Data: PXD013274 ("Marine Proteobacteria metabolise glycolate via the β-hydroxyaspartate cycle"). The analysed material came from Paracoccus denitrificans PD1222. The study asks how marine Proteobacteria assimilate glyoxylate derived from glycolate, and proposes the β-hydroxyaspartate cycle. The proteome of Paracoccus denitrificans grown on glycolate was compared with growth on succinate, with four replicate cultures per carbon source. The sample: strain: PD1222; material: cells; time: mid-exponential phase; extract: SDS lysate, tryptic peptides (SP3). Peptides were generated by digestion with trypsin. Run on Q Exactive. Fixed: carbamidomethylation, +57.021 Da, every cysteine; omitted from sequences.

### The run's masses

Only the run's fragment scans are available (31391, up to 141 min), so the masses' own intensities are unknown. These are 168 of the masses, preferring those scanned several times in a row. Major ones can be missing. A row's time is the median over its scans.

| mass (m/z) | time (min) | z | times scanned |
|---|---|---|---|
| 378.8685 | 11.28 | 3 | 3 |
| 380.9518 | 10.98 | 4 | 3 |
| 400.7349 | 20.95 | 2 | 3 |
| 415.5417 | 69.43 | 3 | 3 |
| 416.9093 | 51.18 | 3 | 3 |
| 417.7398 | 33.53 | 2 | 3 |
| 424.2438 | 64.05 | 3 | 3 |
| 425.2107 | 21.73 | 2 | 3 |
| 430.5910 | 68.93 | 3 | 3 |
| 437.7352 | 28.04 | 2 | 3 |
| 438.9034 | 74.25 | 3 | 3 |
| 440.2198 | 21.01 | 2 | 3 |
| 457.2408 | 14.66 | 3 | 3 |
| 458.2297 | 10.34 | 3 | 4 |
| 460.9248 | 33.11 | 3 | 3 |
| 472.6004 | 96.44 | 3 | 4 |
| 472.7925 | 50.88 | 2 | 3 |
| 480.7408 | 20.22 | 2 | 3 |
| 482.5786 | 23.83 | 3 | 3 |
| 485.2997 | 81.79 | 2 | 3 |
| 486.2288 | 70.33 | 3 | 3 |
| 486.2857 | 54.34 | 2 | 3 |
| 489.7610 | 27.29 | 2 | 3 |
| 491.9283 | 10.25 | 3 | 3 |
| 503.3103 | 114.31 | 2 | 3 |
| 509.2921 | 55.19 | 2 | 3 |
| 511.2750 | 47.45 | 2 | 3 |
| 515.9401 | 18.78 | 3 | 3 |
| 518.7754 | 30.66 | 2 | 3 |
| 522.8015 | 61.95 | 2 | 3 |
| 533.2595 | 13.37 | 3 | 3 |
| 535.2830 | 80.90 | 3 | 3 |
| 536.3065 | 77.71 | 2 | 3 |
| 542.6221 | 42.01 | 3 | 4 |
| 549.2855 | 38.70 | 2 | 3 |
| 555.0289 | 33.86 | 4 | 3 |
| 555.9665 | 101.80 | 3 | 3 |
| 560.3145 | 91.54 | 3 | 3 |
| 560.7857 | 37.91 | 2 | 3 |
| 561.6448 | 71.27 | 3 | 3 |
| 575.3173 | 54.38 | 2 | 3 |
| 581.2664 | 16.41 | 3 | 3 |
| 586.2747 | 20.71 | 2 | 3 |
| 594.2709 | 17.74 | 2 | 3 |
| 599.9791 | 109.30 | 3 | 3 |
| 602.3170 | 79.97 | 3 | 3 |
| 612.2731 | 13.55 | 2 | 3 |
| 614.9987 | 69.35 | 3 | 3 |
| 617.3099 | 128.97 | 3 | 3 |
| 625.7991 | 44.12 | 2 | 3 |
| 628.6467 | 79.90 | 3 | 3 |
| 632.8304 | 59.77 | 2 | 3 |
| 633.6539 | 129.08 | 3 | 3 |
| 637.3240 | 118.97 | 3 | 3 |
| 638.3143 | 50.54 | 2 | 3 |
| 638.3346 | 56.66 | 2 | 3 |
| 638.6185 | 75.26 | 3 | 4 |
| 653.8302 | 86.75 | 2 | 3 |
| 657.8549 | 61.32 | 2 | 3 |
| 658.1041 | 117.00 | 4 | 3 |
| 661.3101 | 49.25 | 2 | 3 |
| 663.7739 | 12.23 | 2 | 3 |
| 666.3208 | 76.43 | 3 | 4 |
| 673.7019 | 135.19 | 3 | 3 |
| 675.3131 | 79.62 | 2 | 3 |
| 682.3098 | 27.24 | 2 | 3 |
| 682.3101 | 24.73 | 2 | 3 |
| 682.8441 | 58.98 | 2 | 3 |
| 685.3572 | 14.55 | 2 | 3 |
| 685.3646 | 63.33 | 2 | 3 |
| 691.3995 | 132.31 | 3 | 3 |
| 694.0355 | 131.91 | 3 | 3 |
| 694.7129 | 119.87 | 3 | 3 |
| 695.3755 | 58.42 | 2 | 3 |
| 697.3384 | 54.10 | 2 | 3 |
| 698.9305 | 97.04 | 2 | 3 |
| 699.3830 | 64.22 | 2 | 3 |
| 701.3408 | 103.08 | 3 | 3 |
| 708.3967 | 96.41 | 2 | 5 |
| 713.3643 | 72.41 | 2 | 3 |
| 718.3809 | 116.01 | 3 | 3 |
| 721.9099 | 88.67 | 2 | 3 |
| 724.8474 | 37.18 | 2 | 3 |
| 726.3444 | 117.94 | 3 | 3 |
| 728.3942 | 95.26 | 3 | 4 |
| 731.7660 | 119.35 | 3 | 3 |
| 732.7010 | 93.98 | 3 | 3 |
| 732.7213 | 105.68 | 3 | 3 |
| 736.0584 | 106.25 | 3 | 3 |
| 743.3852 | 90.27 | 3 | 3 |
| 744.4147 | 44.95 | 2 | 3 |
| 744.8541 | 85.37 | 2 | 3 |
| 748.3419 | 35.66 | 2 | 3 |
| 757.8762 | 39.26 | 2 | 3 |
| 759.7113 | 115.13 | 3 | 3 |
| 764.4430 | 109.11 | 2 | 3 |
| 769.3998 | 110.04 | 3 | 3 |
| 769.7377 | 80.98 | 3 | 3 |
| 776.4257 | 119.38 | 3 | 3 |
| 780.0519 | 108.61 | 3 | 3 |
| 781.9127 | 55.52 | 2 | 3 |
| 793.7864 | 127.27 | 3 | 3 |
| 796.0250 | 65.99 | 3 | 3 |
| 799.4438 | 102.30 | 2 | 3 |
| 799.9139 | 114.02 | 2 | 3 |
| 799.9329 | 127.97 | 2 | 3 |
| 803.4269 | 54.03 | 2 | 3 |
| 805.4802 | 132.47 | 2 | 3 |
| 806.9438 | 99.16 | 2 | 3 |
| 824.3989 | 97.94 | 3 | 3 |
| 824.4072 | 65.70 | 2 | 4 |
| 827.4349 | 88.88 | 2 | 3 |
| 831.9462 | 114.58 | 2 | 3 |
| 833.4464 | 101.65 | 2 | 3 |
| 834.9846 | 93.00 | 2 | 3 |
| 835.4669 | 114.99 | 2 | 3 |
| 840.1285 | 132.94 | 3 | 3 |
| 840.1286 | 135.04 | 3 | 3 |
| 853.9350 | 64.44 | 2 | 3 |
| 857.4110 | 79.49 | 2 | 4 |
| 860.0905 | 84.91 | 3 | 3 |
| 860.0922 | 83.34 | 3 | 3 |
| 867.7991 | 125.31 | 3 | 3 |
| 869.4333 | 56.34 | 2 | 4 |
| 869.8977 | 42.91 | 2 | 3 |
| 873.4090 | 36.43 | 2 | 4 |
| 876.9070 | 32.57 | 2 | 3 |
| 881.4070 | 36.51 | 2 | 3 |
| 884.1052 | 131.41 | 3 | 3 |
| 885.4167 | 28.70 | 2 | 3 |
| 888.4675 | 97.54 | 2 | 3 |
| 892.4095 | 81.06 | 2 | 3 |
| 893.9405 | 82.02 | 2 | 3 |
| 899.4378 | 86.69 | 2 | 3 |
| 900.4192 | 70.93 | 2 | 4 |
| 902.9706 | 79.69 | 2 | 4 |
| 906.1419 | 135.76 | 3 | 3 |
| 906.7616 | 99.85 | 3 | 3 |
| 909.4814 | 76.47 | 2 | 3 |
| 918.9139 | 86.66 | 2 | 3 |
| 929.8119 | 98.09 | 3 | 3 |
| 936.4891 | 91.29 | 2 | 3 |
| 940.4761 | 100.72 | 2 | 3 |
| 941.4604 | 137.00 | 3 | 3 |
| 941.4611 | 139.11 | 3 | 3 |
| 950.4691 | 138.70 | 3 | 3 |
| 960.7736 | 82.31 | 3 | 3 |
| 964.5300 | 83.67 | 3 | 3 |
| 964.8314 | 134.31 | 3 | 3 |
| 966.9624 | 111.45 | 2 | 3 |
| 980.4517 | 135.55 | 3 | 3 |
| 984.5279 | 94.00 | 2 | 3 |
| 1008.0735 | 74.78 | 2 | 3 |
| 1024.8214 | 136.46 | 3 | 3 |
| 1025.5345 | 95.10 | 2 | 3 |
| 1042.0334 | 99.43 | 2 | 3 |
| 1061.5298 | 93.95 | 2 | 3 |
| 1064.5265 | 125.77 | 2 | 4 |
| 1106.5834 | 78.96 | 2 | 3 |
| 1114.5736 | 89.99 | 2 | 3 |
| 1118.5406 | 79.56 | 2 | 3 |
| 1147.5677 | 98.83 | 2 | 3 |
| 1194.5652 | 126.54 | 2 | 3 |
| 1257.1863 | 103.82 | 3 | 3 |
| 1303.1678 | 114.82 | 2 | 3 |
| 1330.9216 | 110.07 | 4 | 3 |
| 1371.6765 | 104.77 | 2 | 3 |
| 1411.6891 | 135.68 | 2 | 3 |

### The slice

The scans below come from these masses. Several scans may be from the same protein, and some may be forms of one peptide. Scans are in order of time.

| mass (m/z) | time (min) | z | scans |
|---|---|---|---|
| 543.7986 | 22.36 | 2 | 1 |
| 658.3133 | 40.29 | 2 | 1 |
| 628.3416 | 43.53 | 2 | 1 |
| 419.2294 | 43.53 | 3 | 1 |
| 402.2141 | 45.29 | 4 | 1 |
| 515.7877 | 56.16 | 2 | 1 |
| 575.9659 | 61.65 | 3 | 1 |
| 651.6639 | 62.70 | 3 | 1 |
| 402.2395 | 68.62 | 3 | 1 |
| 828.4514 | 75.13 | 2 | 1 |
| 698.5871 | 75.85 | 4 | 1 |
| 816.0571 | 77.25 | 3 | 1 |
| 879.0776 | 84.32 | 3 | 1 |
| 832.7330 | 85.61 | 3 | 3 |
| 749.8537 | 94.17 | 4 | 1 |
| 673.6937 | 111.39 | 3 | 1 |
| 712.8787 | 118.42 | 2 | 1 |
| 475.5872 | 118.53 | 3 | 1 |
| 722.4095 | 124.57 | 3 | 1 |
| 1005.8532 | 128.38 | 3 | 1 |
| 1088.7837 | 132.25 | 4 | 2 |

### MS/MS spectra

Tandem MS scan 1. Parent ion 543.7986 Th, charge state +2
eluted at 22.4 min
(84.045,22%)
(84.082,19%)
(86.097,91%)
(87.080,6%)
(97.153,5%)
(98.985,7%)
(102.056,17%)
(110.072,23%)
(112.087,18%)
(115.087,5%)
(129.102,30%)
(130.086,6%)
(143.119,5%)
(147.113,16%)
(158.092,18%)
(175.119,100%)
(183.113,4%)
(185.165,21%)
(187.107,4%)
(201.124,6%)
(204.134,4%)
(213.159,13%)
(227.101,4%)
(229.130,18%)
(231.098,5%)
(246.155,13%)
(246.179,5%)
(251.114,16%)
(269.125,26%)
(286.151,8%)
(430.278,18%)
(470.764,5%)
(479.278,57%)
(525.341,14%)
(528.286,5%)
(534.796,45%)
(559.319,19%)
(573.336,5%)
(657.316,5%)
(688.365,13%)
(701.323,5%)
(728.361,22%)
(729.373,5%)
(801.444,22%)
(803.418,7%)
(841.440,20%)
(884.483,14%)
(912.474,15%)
Marked peaks:
175.119: y1
246.155: y2
430.278: y4
559.319: y5
688.365: y6
801.444: y7
479.278: y8²⁺
286.151: b2
528.286: b4
657.316: b5
728.361: b6
841.440: b7
912.474: b8
158.092: y1-NH3
229.130: y2-NH3
470.764: y8-NH3²⁺
269.125: b2-NH3
102.056: a1
884.483: a8
534.796: p-H2O²⁺
84.045: imm. E-H2O
86.097: imm. L/I
112.087: imm. R-NH3
Ranking:
* ERIEEAIAR 99%
Protein: Periplasmic binding protein/LacI transcriptional regulator (Pden_4846, A1BBL2)

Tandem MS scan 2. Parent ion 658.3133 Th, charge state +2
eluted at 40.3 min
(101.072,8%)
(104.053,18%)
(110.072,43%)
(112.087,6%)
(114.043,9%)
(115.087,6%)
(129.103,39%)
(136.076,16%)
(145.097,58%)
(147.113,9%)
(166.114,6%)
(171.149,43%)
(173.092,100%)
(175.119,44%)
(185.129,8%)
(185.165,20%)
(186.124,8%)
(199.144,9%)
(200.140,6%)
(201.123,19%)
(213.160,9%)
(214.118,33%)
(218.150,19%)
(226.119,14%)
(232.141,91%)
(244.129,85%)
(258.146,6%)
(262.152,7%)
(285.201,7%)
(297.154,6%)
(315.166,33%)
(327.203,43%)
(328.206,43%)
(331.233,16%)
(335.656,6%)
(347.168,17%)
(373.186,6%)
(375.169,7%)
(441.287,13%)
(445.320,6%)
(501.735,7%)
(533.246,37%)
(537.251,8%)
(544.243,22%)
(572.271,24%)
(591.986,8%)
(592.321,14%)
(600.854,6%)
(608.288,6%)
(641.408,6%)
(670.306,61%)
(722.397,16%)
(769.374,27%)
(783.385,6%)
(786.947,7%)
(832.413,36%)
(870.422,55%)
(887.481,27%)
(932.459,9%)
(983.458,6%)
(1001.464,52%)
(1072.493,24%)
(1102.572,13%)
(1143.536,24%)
Marked peaks:
175.119: y1
232.141: y2
347.168: y3
533.246: y4
670.306: y5
769.374: y6
870.422: y7
1001.464: y8
1072.493: y9
1143.536: y10
572.271: y10²⁺
173.092: b2
244.129: b3
315.166: b4
783.385: b8
983.458: y8-H2O
226.119: b3-H2O
297.154: b4-H2O
145.097: a2
201.123: int(TV)
214.118: int(AAA)
375.169: int(AAMT)
104.053: imm. M
110.072: imm. H
112.087: imm. R-NH3
Ranking:
* TAAAMTVHWDGR 99%
Protein: Methyltransferase type 11 (Pden_2984, A1B6C3)

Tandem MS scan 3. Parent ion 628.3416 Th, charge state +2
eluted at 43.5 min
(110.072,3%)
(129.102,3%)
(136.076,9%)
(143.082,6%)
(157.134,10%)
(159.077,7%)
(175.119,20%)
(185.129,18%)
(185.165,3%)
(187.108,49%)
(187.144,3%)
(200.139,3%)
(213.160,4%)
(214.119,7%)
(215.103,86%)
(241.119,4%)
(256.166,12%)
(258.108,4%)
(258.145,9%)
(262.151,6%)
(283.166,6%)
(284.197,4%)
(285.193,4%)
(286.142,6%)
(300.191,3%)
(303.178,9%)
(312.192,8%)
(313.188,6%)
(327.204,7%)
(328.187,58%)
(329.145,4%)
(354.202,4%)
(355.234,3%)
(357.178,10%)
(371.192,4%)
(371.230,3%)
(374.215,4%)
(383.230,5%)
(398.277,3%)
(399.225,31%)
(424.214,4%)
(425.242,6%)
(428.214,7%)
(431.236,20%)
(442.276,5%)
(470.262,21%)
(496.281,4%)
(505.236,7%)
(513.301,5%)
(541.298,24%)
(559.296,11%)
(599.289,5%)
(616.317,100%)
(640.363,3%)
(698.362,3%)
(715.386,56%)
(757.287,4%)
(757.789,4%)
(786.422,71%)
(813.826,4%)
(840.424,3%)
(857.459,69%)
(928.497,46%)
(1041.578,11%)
Marked peaks:
175.119: y1
303.178: y2
374.215: y3
431.236: y4
559.296: y5
616.317: y6
715.386: y7
786.422: y8
857.459: y9
928.497: y10
1041.578: y11
215.103: b2
328.187: b3
399.225: b4
470.262: b5
541.298: b6
640.363: b7
599.289: y6-NH3
698.362: y7-NH3
187.108: a2
300.191: a3
371.230: a4
513.301: a6
143.082: int(AA)
157.134: int(LA-CO)
185.129: int(LA)
185.165: int(VL-CO)
213.160: int(VL)
214.119: int(AAA)
256.166: int(LAA)
284.197: int(VLA)
313.188: int(AAAV)
327.204: int(LAAA)
355.234: int(VLAA)
Ranking:
* DVLAAAVGQGAQR 99%
Protein: Methyltransferase type 11 (Pden_2984, A1B6C3)

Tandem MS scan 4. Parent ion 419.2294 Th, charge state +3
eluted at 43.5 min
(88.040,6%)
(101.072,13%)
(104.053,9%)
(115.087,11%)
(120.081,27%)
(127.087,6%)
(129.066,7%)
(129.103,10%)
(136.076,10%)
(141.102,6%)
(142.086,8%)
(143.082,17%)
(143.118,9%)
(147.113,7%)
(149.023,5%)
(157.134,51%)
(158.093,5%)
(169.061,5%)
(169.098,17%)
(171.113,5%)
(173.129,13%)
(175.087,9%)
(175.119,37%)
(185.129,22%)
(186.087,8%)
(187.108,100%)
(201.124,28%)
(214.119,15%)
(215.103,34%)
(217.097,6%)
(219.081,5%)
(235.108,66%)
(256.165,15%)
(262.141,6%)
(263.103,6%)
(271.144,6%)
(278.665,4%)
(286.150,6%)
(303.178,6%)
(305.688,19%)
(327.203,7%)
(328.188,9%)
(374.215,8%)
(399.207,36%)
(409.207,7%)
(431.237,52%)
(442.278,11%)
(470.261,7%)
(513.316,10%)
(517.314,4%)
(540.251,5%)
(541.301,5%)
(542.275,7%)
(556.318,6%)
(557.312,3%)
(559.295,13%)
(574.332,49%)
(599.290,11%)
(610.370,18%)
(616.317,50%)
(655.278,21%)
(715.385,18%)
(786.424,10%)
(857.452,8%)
The same neutral mass as scan 3, in a different charge state and at about the same time. Shared peaks include scan 3's y2, y3, y4, y5, y6, y7, y8 and y9.
Marked peaks:
175.119: y1
303.178: y2
374.215: y3
431.237: y4
559.295: y5
616.317: y6
715.385: y7
786.424: y8
857.452: y9
215.103: b2
328.188: b3
470.261: b5
541.301: b6
158.093: y1-NH3
286.150: y2-NH3
599.290: y6-NH3
88.040: a1
187.108: a2
214.119: int(AAA)
256.165: int(LAA)
327.203: int(LAAA)
101.072: imm. Q
Ranking:
* DVLAAAVGQGAQR 99%
Protein: Methyltransferase type 11 (Pden_2984, A1B6C3)

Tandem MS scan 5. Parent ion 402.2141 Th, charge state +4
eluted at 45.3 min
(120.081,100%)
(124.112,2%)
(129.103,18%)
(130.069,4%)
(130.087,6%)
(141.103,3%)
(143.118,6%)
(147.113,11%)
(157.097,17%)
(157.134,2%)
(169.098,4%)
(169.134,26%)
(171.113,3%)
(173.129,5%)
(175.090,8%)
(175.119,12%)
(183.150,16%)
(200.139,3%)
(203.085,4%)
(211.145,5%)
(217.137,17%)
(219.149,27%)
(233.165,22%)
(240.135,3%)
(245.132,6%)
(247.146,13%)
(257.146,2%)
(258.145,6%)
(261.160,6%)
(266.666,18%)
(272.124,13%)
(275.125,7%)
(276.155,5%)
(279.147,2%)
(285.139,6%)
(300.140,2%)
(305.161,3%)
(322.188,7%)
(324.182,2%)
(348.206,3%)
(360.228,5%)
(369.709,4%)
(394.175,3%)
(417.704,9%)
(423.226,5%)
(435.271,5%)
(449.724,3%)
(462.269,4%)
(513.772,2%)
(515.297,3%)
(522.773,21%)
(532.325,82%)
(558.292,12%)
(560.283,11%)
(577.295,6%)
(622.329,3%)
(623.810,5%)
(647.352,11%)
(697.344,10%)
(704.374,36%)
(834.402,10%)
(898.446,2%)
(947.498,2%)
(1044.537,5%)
Marked peaks:
147.113: y1
276.155: y2
423.226: y3
560.283: y4
697.344: y5
834.402: y6
417.704: y6²⁺
1044.537: y8
522.773: y8²⁺
558.292: y9²⁺
623.810: y10²⁺
247.146: b2
360.228: b3
129.103: y1-H2O
130.087: y1-NH3
258.145: y2-H2O
130.069: y2-NH3²⁺
513.772: y8-H2O²⁺
219.149: a2
300.140: int(MAP)
348.206: int(PIH)
120.081: imm. F
Ranking:
* VFLMAPIHHHFEK 99%
Protein: Phospho-N-acetylmuramoyl-pentapeptide-transferase (mraY, A1AZK6)
Further peaks fit a co-eluting peptide: VGDPLFR/2 at m/z 402.22, with b2 157.097, y1 175.119, b3 272.124, y2 322.188, y3 435.271, y4 532.325, y5 647.352, y6 704.374

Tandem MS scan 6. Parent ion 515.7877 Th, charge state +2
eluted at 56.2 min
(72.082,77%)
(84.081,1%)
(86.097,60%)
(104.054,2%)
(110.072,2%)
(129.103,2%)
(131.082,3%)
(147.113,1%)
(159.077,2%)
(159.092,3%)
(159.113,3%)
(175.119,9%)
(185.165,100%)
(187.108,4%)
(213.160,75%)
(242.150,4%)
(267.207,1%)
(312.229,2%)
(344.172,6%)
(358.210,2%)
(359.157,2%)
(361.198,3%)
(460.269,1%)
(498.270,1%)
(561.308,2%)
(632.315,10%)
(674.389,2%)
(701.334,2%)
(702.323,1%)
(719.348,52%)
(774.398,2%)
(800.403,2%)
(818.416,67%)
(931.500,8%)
Marked peaks:
175.119: y1
361.198: y2
460.269: y3
632.315: y5
719.348: y6
818.416: y7
931.500: y8
213.160: b2
312.229: b3
344.172: y2-NH3
701.334: y6-H2O
702.323: y6-NH3
800.403: y7-H2O
185.165: a2
159.113: int(VS-CO)
187.108: int(VS)
359.157: int(VSDG)
72.082: imm. V
86.097: imm. L/I
159.092: imm. W
Ranking:
* VLVSDGVWR 99%
Protein: Methyltransferase type 11 (Pden_2984, A1B6C3)

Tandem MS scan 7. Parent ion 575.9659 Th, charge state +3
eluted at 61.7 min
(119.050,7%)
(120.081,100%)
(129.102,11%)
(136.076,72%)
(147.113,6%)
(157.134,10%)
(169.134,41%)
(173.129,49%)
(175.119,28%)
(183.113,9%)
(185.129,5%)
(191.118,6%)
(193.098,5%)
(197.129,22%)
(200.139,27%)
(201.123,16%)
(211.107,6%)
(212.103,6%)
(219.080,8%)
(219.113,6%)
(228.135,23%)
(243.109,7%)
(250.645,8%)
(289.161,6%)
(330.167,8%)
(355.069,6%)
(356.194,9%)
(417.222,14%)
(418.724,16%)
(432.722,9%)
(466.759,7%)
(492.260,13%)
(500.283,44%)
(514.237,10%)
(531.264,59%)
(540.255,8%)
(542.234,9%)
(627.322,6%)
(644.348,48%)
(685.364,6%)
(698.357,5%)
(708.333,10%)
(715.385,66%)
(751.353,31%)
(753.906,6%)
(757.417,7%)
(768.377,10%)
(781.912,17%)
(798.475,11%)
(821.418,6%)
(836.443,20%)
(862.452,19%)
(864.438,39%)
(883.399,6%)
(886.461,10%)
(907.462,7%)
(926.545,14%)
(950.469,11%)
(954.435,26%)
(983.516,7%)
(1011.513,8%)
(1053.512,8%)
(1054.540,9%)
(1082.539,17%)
Marked peaks:
175.119: y1
289.161: y2
417.222: y3
531.264: y4
644.348: y5
715.385: y6
862.452: y7
781.912: y13²⁺
540.255: b4
751.353: b6
864.438: b7
432.722: b7²⁺
1011.513: b8
1082.539: b9
514.237: y4-NH3
627.322: y5-NH3
698.357: y6-NH3
193.098: a2
836.443: a7
983.516: a8
1054.540: a9
157.134: int(AI-CO)
185.129: int(AI)
191.118: int(FA-CO)
200.139: int(NL-CO)
212.103: int(PN)
219.113: int(FA)
228.135: int(NL)
243.109: int(NQ)
356.194: int(INQ)
120.081: imm. F
136.076: imm. Y
Ranking:
* YGYRPNLFAINQNR 99%
Protein: Periplasmic binding protein/LacI transcriptional regulator (Pden_4846, A1BBL2)

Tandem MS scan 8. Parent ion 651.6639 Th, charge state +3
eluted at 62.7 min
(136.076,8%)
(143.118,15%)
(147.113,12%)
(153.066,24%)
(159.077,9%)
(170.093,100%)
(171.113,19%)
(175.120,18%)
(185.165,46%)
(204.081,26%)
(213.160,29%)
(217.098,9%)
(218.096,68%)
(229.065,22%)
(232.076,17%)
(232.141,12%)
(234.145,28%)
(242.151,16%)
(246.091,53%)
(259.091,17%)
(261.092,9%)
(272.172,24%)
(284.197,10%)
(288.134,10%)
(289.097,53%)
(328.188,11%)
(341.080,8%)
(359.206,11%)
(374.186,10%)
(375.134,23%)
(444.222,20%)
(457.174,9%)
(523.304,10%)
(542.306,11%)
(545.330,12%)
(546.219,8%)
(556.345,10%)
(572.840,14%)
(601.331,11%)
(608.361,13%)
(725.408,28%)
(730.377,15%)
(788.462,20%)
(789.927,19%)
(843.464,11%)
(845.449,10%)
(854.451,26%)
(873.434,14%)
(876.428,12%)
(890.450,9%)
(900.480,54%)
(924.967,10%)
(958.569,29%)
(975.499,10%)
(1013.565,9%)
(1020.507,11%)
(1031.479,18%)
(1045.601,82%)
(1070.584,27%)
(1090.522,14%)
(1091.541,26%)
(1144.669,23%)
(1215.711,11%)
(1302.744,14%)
Marked peaks:
147.113: y1
234.145: y2
545.330: y5
788.462: y7
958.569: y9
1045.601: y10
523.304: y10²⁺
1144.669: y11
572.840: y11²⁺
1215.711: y12
608.361: y12²⁺
1302.744: y13
725.408: y14²⁺
789.927: y15²⁺
854.451: y16²⁺
246.091: b2
375.134: b3
845.449: y16-H2O²⁺
229.065: b2-NH3
218.096: a2
Ranking:
* NMEEFSAVSGISRPTISK 99%
Protein: Periplasmic binding protein/LacI transcriptional regulator (Pden_4846, A1BBL2)

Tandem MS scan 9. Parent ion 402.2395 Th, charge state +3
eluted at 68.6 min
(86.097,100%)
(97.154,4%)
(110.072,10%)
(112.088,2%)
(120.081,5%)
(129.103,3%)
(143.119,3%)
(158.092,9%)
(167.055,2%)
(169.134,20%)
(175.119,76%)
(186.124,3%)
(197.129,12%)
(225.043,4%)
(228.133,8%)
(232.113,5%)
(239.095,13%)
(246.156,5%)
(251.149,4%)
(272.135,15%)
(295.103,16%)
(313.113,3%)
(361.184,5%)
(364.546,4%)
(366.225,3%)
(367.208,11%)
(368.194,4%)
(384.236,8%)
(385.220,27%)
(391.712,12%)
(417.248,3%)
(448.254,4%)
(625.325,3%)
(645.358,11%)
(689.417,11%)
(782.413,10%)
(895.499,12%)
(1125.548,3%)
Marked peaks:
175.119: y1
417.248: y3
645.358: y5
782.413: y6
391.712: y6²⁺
895.499: y7
448.254: y7²⁺
364.546: y9³⁺
158.092: y1-NH3
169.134: int(PV-CO)
197.129: int(PV)
251.149: int(LH)
86.097: imm. L/I
110.072: imm. H
112.088: imm. R-NH3
Ranking:
* IPVLHDLIER 99%
Protein: Negative transcriptional regulator (Pden_4832, A1BBJ8)

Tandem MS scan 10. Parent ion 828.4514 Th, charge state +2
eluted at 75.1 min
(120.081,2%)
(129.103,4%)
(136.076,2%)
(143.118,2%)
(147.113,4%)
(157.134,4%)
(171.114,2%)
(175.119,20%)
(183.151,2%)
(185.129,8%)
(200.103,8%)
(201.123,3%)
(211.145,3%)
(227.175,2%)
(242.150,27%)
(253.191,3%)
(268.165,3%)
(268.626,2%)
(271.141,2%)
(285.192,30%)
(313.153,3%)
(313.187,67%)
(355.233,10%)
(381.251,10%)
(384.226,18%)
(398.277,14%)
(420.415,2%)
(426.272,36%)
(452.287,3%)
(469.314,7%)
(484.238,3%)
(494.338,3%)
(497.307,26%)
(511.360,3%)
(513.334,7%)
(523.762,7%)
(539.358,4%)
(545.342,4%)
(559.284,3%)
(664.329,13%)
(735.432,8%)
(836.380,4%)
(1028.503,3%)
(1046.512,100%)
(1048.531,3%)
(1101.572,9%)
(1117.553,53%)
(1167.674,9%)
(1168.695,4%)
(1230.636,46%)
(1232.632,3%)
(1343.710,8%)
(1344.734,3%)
Marked peaks:
175.119: y1
664.329: y6
836.380: y8
1046.512: y10
523.762: y10²⁺
1117.553: y11
559.284: y11²⁺
1230.636: y12
1343.710: y13
185.129: b2
242.150: b3
313.187: b4
426.272: b5
539.358: b6
1028.503: y10-H2O
157.134: a2
285.192: a4
398.277: a5
511.360: a6
143.118: int(LG-CO)
171.114: int(LG)
183.151: int(PL-CO)
200.103: int(AGA)
211.145: int(PL)
227.175: int(II)
268.165: int(PLG)
355.233: int(GAII)
484.238: int(PLGDT)
Ranking:
* IAGAIIAPLGDTSVSDR 99%
Protein: Periplasmic binding protein/LacI transcriptional regulator (Pden_4846, A1BBL2)

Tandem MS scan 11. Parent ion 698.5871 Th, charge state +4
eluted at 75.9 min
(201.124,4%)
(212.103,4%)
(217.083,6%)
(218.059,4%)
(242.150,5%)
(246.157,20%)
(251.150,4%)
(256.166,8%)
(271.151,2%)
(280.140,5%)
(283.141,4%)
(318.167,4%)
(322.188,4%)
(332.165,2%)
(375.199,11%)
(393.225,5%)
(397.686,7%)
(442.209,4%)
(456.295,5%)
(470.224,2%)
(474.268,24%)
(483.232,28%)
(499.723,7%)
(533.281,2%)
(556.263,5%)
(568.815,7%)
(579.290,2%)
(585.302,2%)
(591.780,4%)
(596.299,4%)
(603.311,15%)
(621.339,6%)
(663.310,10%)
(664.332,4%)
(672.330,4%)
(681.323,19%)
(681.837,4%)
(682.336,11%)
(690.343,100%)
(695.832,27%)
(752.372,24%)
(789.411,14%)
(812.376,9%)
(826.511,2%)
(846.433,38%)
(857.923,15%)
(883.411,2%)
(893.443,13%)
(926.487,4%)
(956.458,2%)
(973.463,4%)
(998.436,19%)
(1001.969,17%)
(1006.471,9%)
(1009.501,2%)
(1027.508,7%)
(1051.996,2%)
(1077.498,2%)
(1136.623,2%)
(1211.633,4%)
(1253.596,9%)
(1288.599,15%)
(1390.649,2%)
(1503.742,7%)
Marked peaks:
246.157: y2
375.199: y3
474.268: y4
603.311: y5
690.343: y6
789.411: y7
846.433: y8
1006.471: y9
1077.498: y10
1288.599: y12
271.151: b2
483.232: b4
812.376: b7
883.411: b8
442.209: b8²⁺
998.436: b9
499.723: b9²⁺
556.263: b10²⁺
591.780: b11²⁺
1253.596: b12
1390.649: b13
695.832: b13²⁺
1503.742: b14
752.372: b14²⁺
857.923: b16²⁺
893.443: b17²⁺
973.463: b18²⁺
1001.969: b19²⁺
585.302: y5-H2O
672.330: y6-H2O
332.165: b6-H2O²⁺
397.686: b7-H2O²⁺
212.103: int(NP)
217.083: int(SE)
218.059: int(CG)
251.150: int(HL)
256.166: int(LAA)
280.140: int(AAH)
283.141: int(PNA)
322.188: int(AHL)
393.225: int(LAAH)
Ranking:
* RNPDPTMADLAAHLPNACGVSEVEAR 99%
Protein: Methyltransferase type 11 (Pden_2984, A1B6C3)

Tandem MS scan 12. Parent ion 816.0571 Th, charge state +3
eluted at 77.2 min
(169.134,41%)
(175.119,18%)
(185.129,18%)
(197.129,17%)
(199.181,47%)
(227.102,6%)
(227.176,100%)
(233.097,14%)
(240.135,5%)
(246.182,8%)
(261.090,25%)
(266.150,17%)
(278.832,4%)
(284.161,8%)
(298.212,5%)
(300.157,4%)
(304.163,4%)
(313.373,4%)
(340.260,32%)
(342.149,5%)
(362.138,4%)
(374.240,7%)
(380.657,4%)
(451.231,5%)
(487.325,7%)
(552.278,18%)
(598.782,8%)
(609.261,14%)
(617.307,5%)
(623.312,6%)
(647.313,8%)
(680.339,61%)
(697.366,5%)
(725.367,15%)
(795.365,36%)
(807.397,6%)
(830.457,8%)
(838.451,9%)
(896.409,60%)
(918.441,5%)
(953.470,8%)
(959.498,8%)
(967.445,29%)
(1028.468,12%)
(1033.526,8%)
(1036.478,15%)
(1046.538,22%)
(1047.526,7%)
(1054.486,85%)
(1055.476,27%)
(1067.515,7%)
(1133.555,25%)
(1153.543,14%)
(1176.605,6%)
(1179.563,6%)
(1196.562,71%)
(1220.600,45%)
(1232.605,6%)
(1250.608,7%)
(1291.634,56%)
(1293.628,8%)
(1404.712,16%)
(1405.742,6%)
Marked peaks:
175.119: y1
304.163: y2
451.231: y3
552.278: y4
623.312: y5
680.339: y6
795.365: y7
896.409: y8
967.445: y9
1054.486: y10
1153.543: y11
1250.608: y12
261.090: b2
362.138: b3
725.367: b6
838.451: b7
953.470: b8
1067.515: b9
1196.562: b10
598.782: b10²⁺
1293.628: b11
647.313: b11²⁺
1036.478: y10-H2O
1232.605: y12-H2O
233.097: a2
697.366: a6
169.134: int(PV-CO)
197.129: int(PV)
199.181: int(LL-CO)
227.102: int(EP)
227.176: int(LL)
266.150: int(PVS-H2O)
284.161: int(PVS)
Ranking:
* METLLHIDNEPVSATDGATFER 99%
Protein: Aldehyde dehydrogenase (Pden_0180, A1AYF2)

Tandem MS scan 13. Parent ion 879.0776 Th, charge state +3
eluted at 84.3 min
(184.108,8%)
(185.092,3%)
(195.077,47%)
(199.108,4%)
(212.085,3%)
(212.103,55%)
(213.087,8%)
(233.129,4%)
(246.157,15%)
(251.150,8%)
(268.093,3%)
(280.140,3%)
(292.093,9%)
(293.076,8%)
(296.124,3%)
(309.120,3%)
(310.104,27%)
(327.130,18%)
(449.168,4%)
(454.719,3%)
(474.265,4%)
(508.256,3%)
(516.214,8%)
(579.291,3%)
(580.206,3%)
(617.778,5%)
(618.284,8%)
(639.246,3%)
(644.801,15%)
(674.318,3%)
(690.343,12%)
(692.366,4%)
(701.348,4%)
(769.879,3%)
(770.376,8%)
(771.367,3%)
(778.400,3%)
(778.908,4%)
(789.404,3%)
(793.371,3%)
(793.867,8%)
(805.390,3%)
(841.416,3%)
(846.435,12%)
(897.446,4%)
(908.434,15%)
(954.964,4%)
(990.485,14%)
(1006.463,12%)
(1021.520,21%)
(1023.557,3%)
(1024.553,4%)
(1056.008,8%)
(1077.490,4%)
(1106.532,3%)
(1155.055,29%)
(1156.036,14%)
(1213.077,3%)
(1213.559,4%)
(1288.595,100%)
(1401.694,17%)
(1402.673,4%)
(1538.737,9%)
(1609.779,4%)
Against scan 11, this peptide measures about 156.11 Da lighter. Shared peaks include that scan's y2, y4, y6, y7, y8, y9, y10 and y12. Shifted by that mass, divided by the ion's charge: scan 11's b4 to 327.130 (b3 here), b13²⁺ to 617.778 (b12²⁺ here), b14²⁺ to 674.318 (b13²⁺ here).
Marked peaks:
246.157: y2
474.265: y4
690.343: y6
789.404: y7
846.435: y8
1006.463: y9
1077.490: y10
1288.595: y12
644.801: y12²⁺
1401.694: y13
701.348: y13²⁺
1538.737: y14
769.879: y14²⁺
1609.779: y15
805.390: y15²⁺
897.446: y17²⁺
954.964: y18²⁺
990.485: y19²⁺
1056.008: y20²⁺
1106.532: y21²⁺
1155.055: y22²⁺
770.376: y22³⁺
212.103: b2
327.130: b3
617.778: b12²⁺
674.318: b13²⁺
195.077: b2-NH3
309.120: b3-H2O
310.104: b3-NH3
639.246: b6-NH3
771.367: b15-NH3²⁺
184.108: a2
185.092: int(PD-CO)
199.108: int(PT)
213.087: int(PD)
251.150: int(HL)
280.140: int(AAH)
516.214: int(PTMAD)
Ranking:
* NPDPTMADLAAHLPNACGVSEVEAR 99%
Protein: Methyltransferase type 11 (Pden_2984, A1B6C3)

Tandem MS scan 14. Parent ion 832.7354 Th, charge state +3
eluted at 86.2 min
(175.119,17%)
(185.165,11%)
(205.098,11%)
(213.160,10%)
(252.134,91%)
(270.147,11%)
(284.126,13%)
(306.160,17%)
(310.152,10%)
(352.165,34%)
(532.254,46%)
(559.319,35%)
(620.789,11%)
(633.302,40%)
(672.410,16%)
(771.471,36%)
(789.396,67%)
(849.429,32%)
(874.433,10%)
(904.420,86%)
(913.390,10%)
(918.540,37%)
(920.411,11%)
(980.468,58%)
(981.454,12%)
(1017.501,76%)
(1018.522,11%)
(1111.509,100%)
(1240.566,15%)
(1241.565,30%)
Marked peaks:
175.119: y1
306.160: y2
532.254: y4
633.302: y5
789.396: y7
904.420: y8
1017.501: y9
981.454: y19²⁺
213.160: b2
849.429: b10
980.468: b11
1111.509: b12
185.165: a2
252.134: int(PAT-H2O)
270.147: int(PAT)
Ranking:
* IVAGGHGEGAMMPATVLDGVTPEMR 90%
Protein: Aldehyde dehydrogenase (Pden_0180, A1AYF2)

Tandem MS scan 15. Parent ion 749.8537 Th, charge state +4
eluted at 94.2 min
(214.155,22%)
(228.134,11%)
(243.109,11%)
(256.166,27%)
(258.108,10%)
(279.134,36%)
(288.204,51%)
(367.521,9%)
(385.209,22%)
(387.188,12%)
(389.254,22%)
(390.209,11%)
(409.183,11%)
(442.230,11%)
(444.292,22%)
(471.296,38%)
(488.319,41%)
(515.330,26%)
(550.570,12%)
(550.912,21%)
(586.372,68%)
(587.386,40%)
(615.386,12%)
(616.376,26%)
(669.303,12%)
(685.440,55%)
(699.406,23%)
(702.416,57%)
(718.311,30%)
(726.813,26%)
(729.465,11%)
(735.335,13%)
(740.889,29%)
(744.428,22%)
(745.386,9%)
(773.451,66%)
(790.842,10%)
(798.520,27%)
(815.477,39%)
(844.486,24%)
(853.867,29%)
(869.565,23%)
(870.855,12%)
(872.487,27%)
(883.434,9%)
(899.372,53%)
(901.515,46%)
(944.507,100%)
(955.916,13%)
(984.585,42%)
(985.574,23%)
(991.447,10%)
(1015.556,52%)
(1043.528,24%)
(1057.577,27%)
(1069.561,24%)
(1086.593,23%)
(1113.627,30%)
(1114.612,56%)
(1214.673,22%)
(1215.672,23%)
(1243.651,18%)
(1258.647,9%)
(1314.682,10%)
Marked peaks:
288.204: y2
389.254: y3
488.319: y4
587.386: y5
702.416: y6
773.451: y7
844.486: y8
901.515: y9
1015.556: y10
1086.593: y11
409.183: b4
883.434: b8
669.303: b12²⁺
726.813: b13²⁺
790.842: b14²⁺
870.855: b15²⁺
899.372: b16²⁺
955.916: b17²⁺
991.447: b18²⁺
718.311: b20³⁺
471.296: y4-NH3
1069.561: y11-NH3
243.109: int(ANG)
258.108: int(AAD)
Ranking:
* DGVHVDFIHADMDQCGLANGAADVVTLR 99%
Protein: Methyltransferase type 11 (Pden_2984, A1B6C3)
Further peaks fit a co-eluting peptide: LAAEGIEAEVIDLR/2 at m/z 749.91, with b3 256.166, b4 385.209, b5 442.230, y5 615.386, y6 744.428, y8 944.507, y10 1114.612, y11 1243.651

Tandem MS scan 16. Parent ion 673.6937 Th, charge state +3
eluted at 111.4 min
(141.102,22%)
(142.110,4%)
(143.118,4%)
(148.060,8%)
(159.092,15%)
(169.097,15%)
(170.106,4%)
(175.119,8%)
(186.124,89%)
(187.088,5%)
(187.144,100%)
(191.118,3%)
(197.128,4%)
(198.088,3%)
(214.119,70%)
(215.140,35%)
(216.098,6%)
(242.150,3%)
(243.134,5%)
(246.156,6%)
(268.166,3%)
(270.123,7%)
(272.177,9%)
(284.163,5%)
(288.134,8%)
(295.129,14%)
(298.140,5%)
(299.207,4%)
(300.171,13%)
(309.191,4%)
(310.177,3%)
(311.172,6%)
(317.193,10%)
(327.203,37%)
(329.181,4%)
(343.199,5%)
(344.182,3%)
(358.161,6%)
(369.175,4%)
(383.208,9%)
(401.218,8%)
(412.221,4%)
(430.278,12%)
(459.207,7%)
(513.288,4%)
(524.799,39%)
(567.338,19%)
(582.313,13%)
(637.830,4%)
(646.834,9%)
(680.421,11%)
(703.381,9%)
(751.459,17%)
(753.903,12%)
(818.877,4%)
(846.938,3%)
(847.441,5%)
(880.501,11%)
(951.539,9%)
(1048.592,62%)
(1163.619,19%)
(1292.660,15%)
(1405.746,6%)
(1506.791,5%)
Marked peaks:
175.119: y1
246.156: y2
317.193: y3
430.278: y4
567.338: y5
680.421: y6
751.459: y7
880.501: y8
951.539: y9
1048.592: y10
524.799: y10²⁺
1163.619: y11
582.313: y11²⁺
1292.660: y12
646.834: y12²⁺
1405.746: y13
703.381: y13²⁺
1506.791: y14
753.903: y14²⁺
846.938: y15²⁺
214.119: b2
327.203: b3
513.288: b4
637.830: y12-H2O²⁺
309.191: b3-H2O
310.177: b3-NH3
186.124: a2
299.207: a3
141.102: int(PA-CO)
169.097: int(PA)
187.144: int(TL-CO)
197.128: int(TL-H2O)
215.140: int(TL)
243.134: int(LE)
270.123: int(WT-H2O)
272.177: int(LW-CO)
288.134: int(WT)
298.140: int(PAE)
300.171: int(LW)
344.182: int(TLE)
358.161: int(LED)
369.175: int(PAEA)
383.208: int(LWT-H2O)
401.218: int(LWT)
459.207: int(TLED)
159.092: imm. W
847.441: y15²⁺+i
Ranking:
* NVLWTLEDPAEALHLAAR 99%
Protein: Methyltransferase type 11 (Pden_2984, A1B6C3)

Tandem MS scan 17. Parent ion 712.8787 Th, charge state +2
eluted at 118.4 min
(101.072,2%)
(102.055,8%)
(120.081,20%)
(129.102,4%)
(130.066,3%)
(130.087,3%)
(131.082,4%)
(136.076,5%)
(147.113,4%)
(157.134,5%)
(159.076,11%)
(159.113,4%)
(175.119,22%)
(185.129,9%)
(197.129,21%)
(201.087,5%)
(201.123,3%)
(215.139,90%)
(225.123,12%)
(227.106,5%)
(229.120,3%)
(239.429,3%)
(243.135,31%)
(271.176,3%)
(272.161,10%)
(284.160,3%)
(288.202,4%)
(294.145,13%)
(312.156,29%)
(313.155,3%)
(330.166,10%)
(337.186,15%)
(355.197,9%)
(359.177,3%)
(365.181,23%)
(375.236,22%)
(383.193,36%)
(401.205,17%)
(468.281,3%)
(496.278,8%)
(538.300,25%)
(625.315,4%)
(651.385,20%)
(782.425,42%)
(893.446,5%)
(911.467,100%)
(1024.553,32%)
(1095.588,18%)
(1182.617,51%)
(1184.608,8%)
Marked peaks:
175.119: y1
288.202: y2
375.236: y3
538.300: y4
651.385: y5
782.425: y6
911.467: y7
1024.553: y8
1095.588: y9
1182.617: y10
243.135: b2
330.166: b3
401.205: b4
271.176: y2-NH3
225.123: b2-H2O
312.156: b3-H2O
383.193: b4-H2O
496.278: b5-H2O
625.315: b6-H2O
102.055: a1
215.139: a2
131.082: int(SA-CO)
157.134: int(AI-CO)
159.076: int(SA)
185.129: int(AI)
201.123: int(LS)
272.161: int(LSA)
136.076: imm. Y
Ranking:
* ELSAIEMLYSLR 99%
Protein: Periplasmic binding protein/LacI transcriptional regulator (Pden_4846, A1BBL2)

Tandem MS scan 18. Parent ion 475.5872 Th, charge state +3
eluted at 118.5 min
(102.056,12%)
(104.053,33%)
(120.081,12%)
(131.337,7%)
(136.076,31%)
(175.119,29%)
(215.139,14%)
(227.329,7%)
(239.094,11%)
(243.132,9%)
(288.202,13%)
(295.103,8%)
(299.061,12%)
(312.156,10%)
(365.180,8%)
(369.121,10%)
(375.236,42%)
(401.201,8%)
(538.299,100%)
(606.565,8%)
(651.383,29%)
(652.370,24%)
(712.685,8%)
Same neutral mass as scan 17, at another charge and at about the same time. Shared peaks include that scan's b2, b4, y1, y2, y3, y4 and y5.
Marked peaks:
175.119: y1
288.202: y2
375.236: y3
538.299: y4
651.383: y5
243.132: b2
401.201: b4
312.156: b3-H2O
102.056: a1
215.139: a2
104.053: imm. M
136.076: imm. Y
Ranking:
* ELSAIEMLYSLR 99%
Protein: Periplasmic binding protein/LacI transcriptional regulator (Pden_4846, A1BBL2)

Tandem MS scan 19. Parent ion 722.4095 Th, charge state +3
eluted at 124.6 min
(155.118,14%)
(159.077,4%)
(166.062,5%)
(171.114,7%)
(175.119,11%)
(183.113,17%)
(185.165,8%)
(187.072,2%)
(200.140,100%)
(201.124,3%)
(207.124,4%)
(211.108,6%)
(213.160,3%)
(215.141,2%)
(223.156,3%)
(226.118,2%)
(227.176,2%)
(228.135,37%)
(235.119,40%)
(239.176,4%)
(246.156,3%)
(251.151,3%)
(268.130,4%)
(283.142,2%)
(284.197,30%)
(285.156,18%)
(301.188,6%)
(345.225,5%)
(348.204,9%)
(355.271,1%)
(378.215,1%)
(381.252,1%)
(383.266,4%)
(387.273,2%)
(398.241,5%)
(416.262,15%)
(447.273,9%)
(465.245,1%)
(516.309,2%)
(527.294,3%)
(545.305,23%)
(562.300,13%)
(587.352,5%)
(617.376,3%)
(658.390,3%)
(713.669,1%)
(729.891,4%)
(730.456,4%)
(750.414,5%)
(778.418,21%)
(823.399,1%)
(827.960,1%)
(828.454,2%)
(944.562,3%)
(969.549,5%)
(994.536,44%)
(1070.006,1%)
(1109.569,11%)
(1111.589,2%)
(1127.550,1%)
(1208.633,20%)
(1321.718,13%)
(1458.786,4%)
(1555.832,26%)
Marked peaks:
175.119: y1
387.273: y3
587.352: y5
750.414: y6
994.536: y8
1109.569: y9
1208.633: y10
1321.718: y11
1458.786: y12
729.891: y12²⁺
1555.832: y13
778.418: y13²⁺
827.960: y14²⁺
969.549: y17²⁺
228.135: b2
285.156: b3
398.241: b4
211.108: b2-NH3
268.130: b3-NH3
200.140: a2
171.114: int(IG)
185.165: int(IV-CO)
207.124: int(PH-CO)
213.160: int(IV)
223.156: int(HI-CO)
227.176: int(II)
235.119: int(PH)
251.151: int(HI)
284.197: int(IGI)
348.204: int(PHI)
383.266: int(GIIV)
447.273: int(IVPH)
465.245: int(HIVD)
562.300: int(PHIVD)
Ranking:
* NIGIIVPHIVDPFYAEIVR 99%
Protein: Periplasmic binding protein/LacI transcriptional regulator (Pden_4846, A1BBL2)

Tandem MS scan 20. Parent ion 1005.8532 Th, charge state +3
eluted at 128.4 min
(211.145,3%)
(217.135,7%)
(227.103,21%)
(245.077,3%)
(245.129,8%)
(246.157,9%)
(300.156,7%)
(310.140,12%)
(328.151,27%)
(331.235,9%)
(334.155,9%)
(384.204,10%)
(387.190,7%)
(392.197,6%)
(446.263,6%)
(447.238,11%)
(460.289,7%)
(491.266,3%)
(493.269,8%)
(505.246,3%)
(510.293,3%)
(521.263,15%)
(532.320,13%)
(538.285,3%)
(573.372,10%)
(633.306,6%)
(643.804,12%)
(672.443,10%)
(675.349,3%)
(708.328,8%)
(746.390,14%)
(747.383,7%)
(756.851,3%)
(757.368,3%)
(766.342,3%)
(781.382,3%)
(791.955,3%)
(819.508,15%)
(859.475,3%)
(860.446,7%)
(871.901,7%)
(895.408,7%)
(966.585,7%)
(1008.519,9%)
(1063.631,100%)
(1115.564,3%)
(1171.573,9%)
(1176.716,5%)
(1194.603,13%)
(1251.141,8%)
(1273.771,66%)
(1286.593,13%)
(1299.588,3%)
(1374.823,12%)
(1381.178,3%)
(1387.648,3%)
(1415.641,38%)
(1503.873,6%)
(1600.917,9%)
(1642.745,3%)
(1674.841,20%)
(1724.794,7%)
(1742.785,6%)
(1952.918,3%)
Marked peaks:
460.289: y4
573.372: y5
672.443: y6
819.508: y7
966.585: y8
1063.631: y9
532.320: y9²⁺
1176.716: y10
1273.771: y11
1374.823: y12
1503.873: y13
1600.917: y14
384.204: b3
521.263: b4
781.382: b6
1171.573: b10
1286.593: b11
643.804: b11²⁺
1415.641: b12
708.328: b12²⁺
756.851: b13²⁺
1742.785: b15
871.901: b15²⁺
1952.918: b17
791.955: y14-H2O²⁺
493.269: a4
1387.648: a12
211.145: int(PI)
217.135: int(PF-CO)
227.103: int(EP)
245.077: int(DE)
245.129: int(PF)
310.140: int(PET-H2O)
328.151: int(PET)
392.197: int(PFF)
491.266: int(PFFV)
538.285: int(PETPI)
Ranking:
* FVHHPYGGLYDEPETPIPFFVLTAIR 99%
Protein: Methyltransferase type 11 (Pden_2984, A1B6C3)

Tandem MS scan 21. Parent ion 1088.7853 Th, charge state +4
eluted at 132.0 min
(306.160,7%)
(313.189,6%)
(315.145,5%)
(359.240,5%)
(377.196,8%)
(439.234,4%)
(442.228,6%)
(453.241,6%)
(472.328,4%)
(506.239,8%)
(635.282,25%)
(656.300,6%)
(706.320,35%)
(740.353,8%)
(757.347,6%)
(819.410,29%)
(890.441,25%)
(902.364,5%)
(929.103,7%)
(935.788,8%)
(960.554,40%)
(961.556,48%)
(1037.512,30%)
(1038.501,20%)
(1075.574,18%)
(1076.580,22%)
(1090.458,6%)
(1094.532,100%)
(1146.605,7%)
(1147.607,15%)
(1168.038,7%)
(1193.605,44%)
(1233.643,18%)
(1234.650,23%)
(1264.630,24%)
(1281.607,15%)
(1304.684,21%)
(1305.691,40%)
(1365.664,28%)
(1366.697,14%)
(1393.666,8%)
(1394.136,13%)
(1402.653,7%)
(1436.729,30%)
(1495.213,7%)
Marked peaks:
306.160: y2
377.196: y3
506.239: y4
635.282: y5
706.320: y6
819.410: y7
890.441: y8
1037.512: y9
1094.532: y10
1193.605: y11
1264.630: y12
1436.729: y14
315.145: b2
Ranking:
* QWGSITAGHPEFGHAEGVETTTGPLGQGIATAVGFAIAEEAMR 90%
Further peaks fit a co-eluting peptide: NVVESDEEWPSVGWETIASADPDYIIIAR/3 at m/z 1087.86, with b3 313.189, y3 359.240, b4 442.228, y4 472.328, y8 960.554, y9 1075.574, y11 1233.643, y12 1304.684

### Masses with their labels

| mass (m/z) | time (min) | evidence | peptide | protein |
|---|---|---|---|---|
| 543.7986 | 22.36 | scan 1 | ERIEEAIAR | Periplasmic binding protein/LacI transcriptional regulator (A1BBL2) |
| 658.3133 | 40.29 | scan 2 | TAAAMTVHWDGR | Methyltransferase type 11 (A1B6C3) |
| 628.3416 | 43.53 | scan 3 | DVLAAAVGQGAQR | Methyltransferase type 11 (A1B6C3) |
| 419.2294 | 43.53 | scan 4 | DVLAAAVGQGAQR | Methyltransferase type 11 (A1B6C3) |
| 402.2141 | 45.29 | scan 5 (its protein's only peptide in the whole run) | VFLMAPIHHHFEK | mraY (rests on one peptide) |
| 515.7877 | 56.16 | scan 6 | VLVSDGVWR | Methyltransferase type 11 (A1B6C3) |
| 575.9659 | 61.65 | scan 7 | YGYRPNLFAINQNR | Periplasmic binding protein/LacI transcriptional regulator (A1BBL2) |
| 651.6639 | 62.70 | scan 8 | NMEEFSAVSGISRPTISK | Periplasmic binding protein/LacI transcriptional regulator (A1BBL2) |
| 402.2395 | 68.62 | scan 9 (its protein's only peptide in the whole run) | IPVLHDLIER | Negative transcriptional regulator (A1BBJ8) (rests on one peptide) |
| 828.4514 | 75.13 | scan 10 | IAGAIIAPLGDTSVSDR | Periplasmic binding protein/LacI transcriptional regulator (A1BBL2) |
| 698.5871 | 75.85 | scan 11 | RNPDPTMADLAAHLPNACGVSEVEAR | Methyltransferase type 11 (A1B6C3) |
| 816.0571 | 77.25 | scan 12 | METLLHIDNEPVSATDGATFER | Aldehyde dehydrogenase (A1AYF2) |
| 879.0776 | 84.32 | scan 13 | NPDPTMADLAAHLPNACGVSEVEAR | Methyltransferase type 11 (A1B6C3) |
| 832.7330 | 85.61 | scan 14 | IVAGGHGEGAMMPATVLDGVTPEMR | Aldehyde dehydrogenase (A1AYF2) |
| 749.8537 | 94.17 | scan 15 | DGVHVDFIHADMDQCGLANGAADVVTLR | Methyltransferase type 11 (A1B6C3) |
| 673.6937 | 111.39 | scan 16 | NVLWTLEDPAEALHLAAR | Methyltransferase type 11 (A1B6C3) |
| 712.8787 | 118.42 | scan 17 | ELSAIEMLYSLR | Periplasmic binding protein/LacI transcriptional regulator (A1BBL2) |
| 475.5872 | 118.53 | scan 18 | ELSAIEMLYSLR | Periplasmic binding protein/LacI transcriptional regulator (A1BBL2) |
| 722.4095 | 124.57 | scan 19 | NIGIIVPHIVDPFYAEIVR | Periplasmic binding protein/LacI transcriptional regulator (A1BBL2) |
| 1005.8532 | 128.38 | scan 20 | FVHHPYGGLYDEPETPIPFFVLTAIR | Methyltransferase type 11 (A1B6C3) |
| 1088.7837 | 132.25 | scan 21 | QWGSITAGHPEFGHAEGVETTTGPLGQGIATAVGFAIAEEAMR | - |

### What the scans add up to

- Scans 1, 7, 8, 10, 17, 18 and 19: 6 peptides of Periplasmic binding protein/LacI transcriptional regulator (Pden_4846, A1BBL2). These scans cover residues 8-25, 39-61, 66-84 and 109-137 of its 340 residues.
- Scans 2, 3, 4, 6, 11, 13, 15, 16 and 20: 8 peptides of Methyltransferase type 11 (Pden_2984, A1B6C3). These scans cover residues 7-18, 37-49, 91-136, 144-178 and 196-221 of its 227 residues.
- Scans 12 and 14: 2 peptides of Aldehyde dehydrogenase (Pden_0180, A1AYF2). These scans cover residues 1-22 and 350-374 of its 483 residues.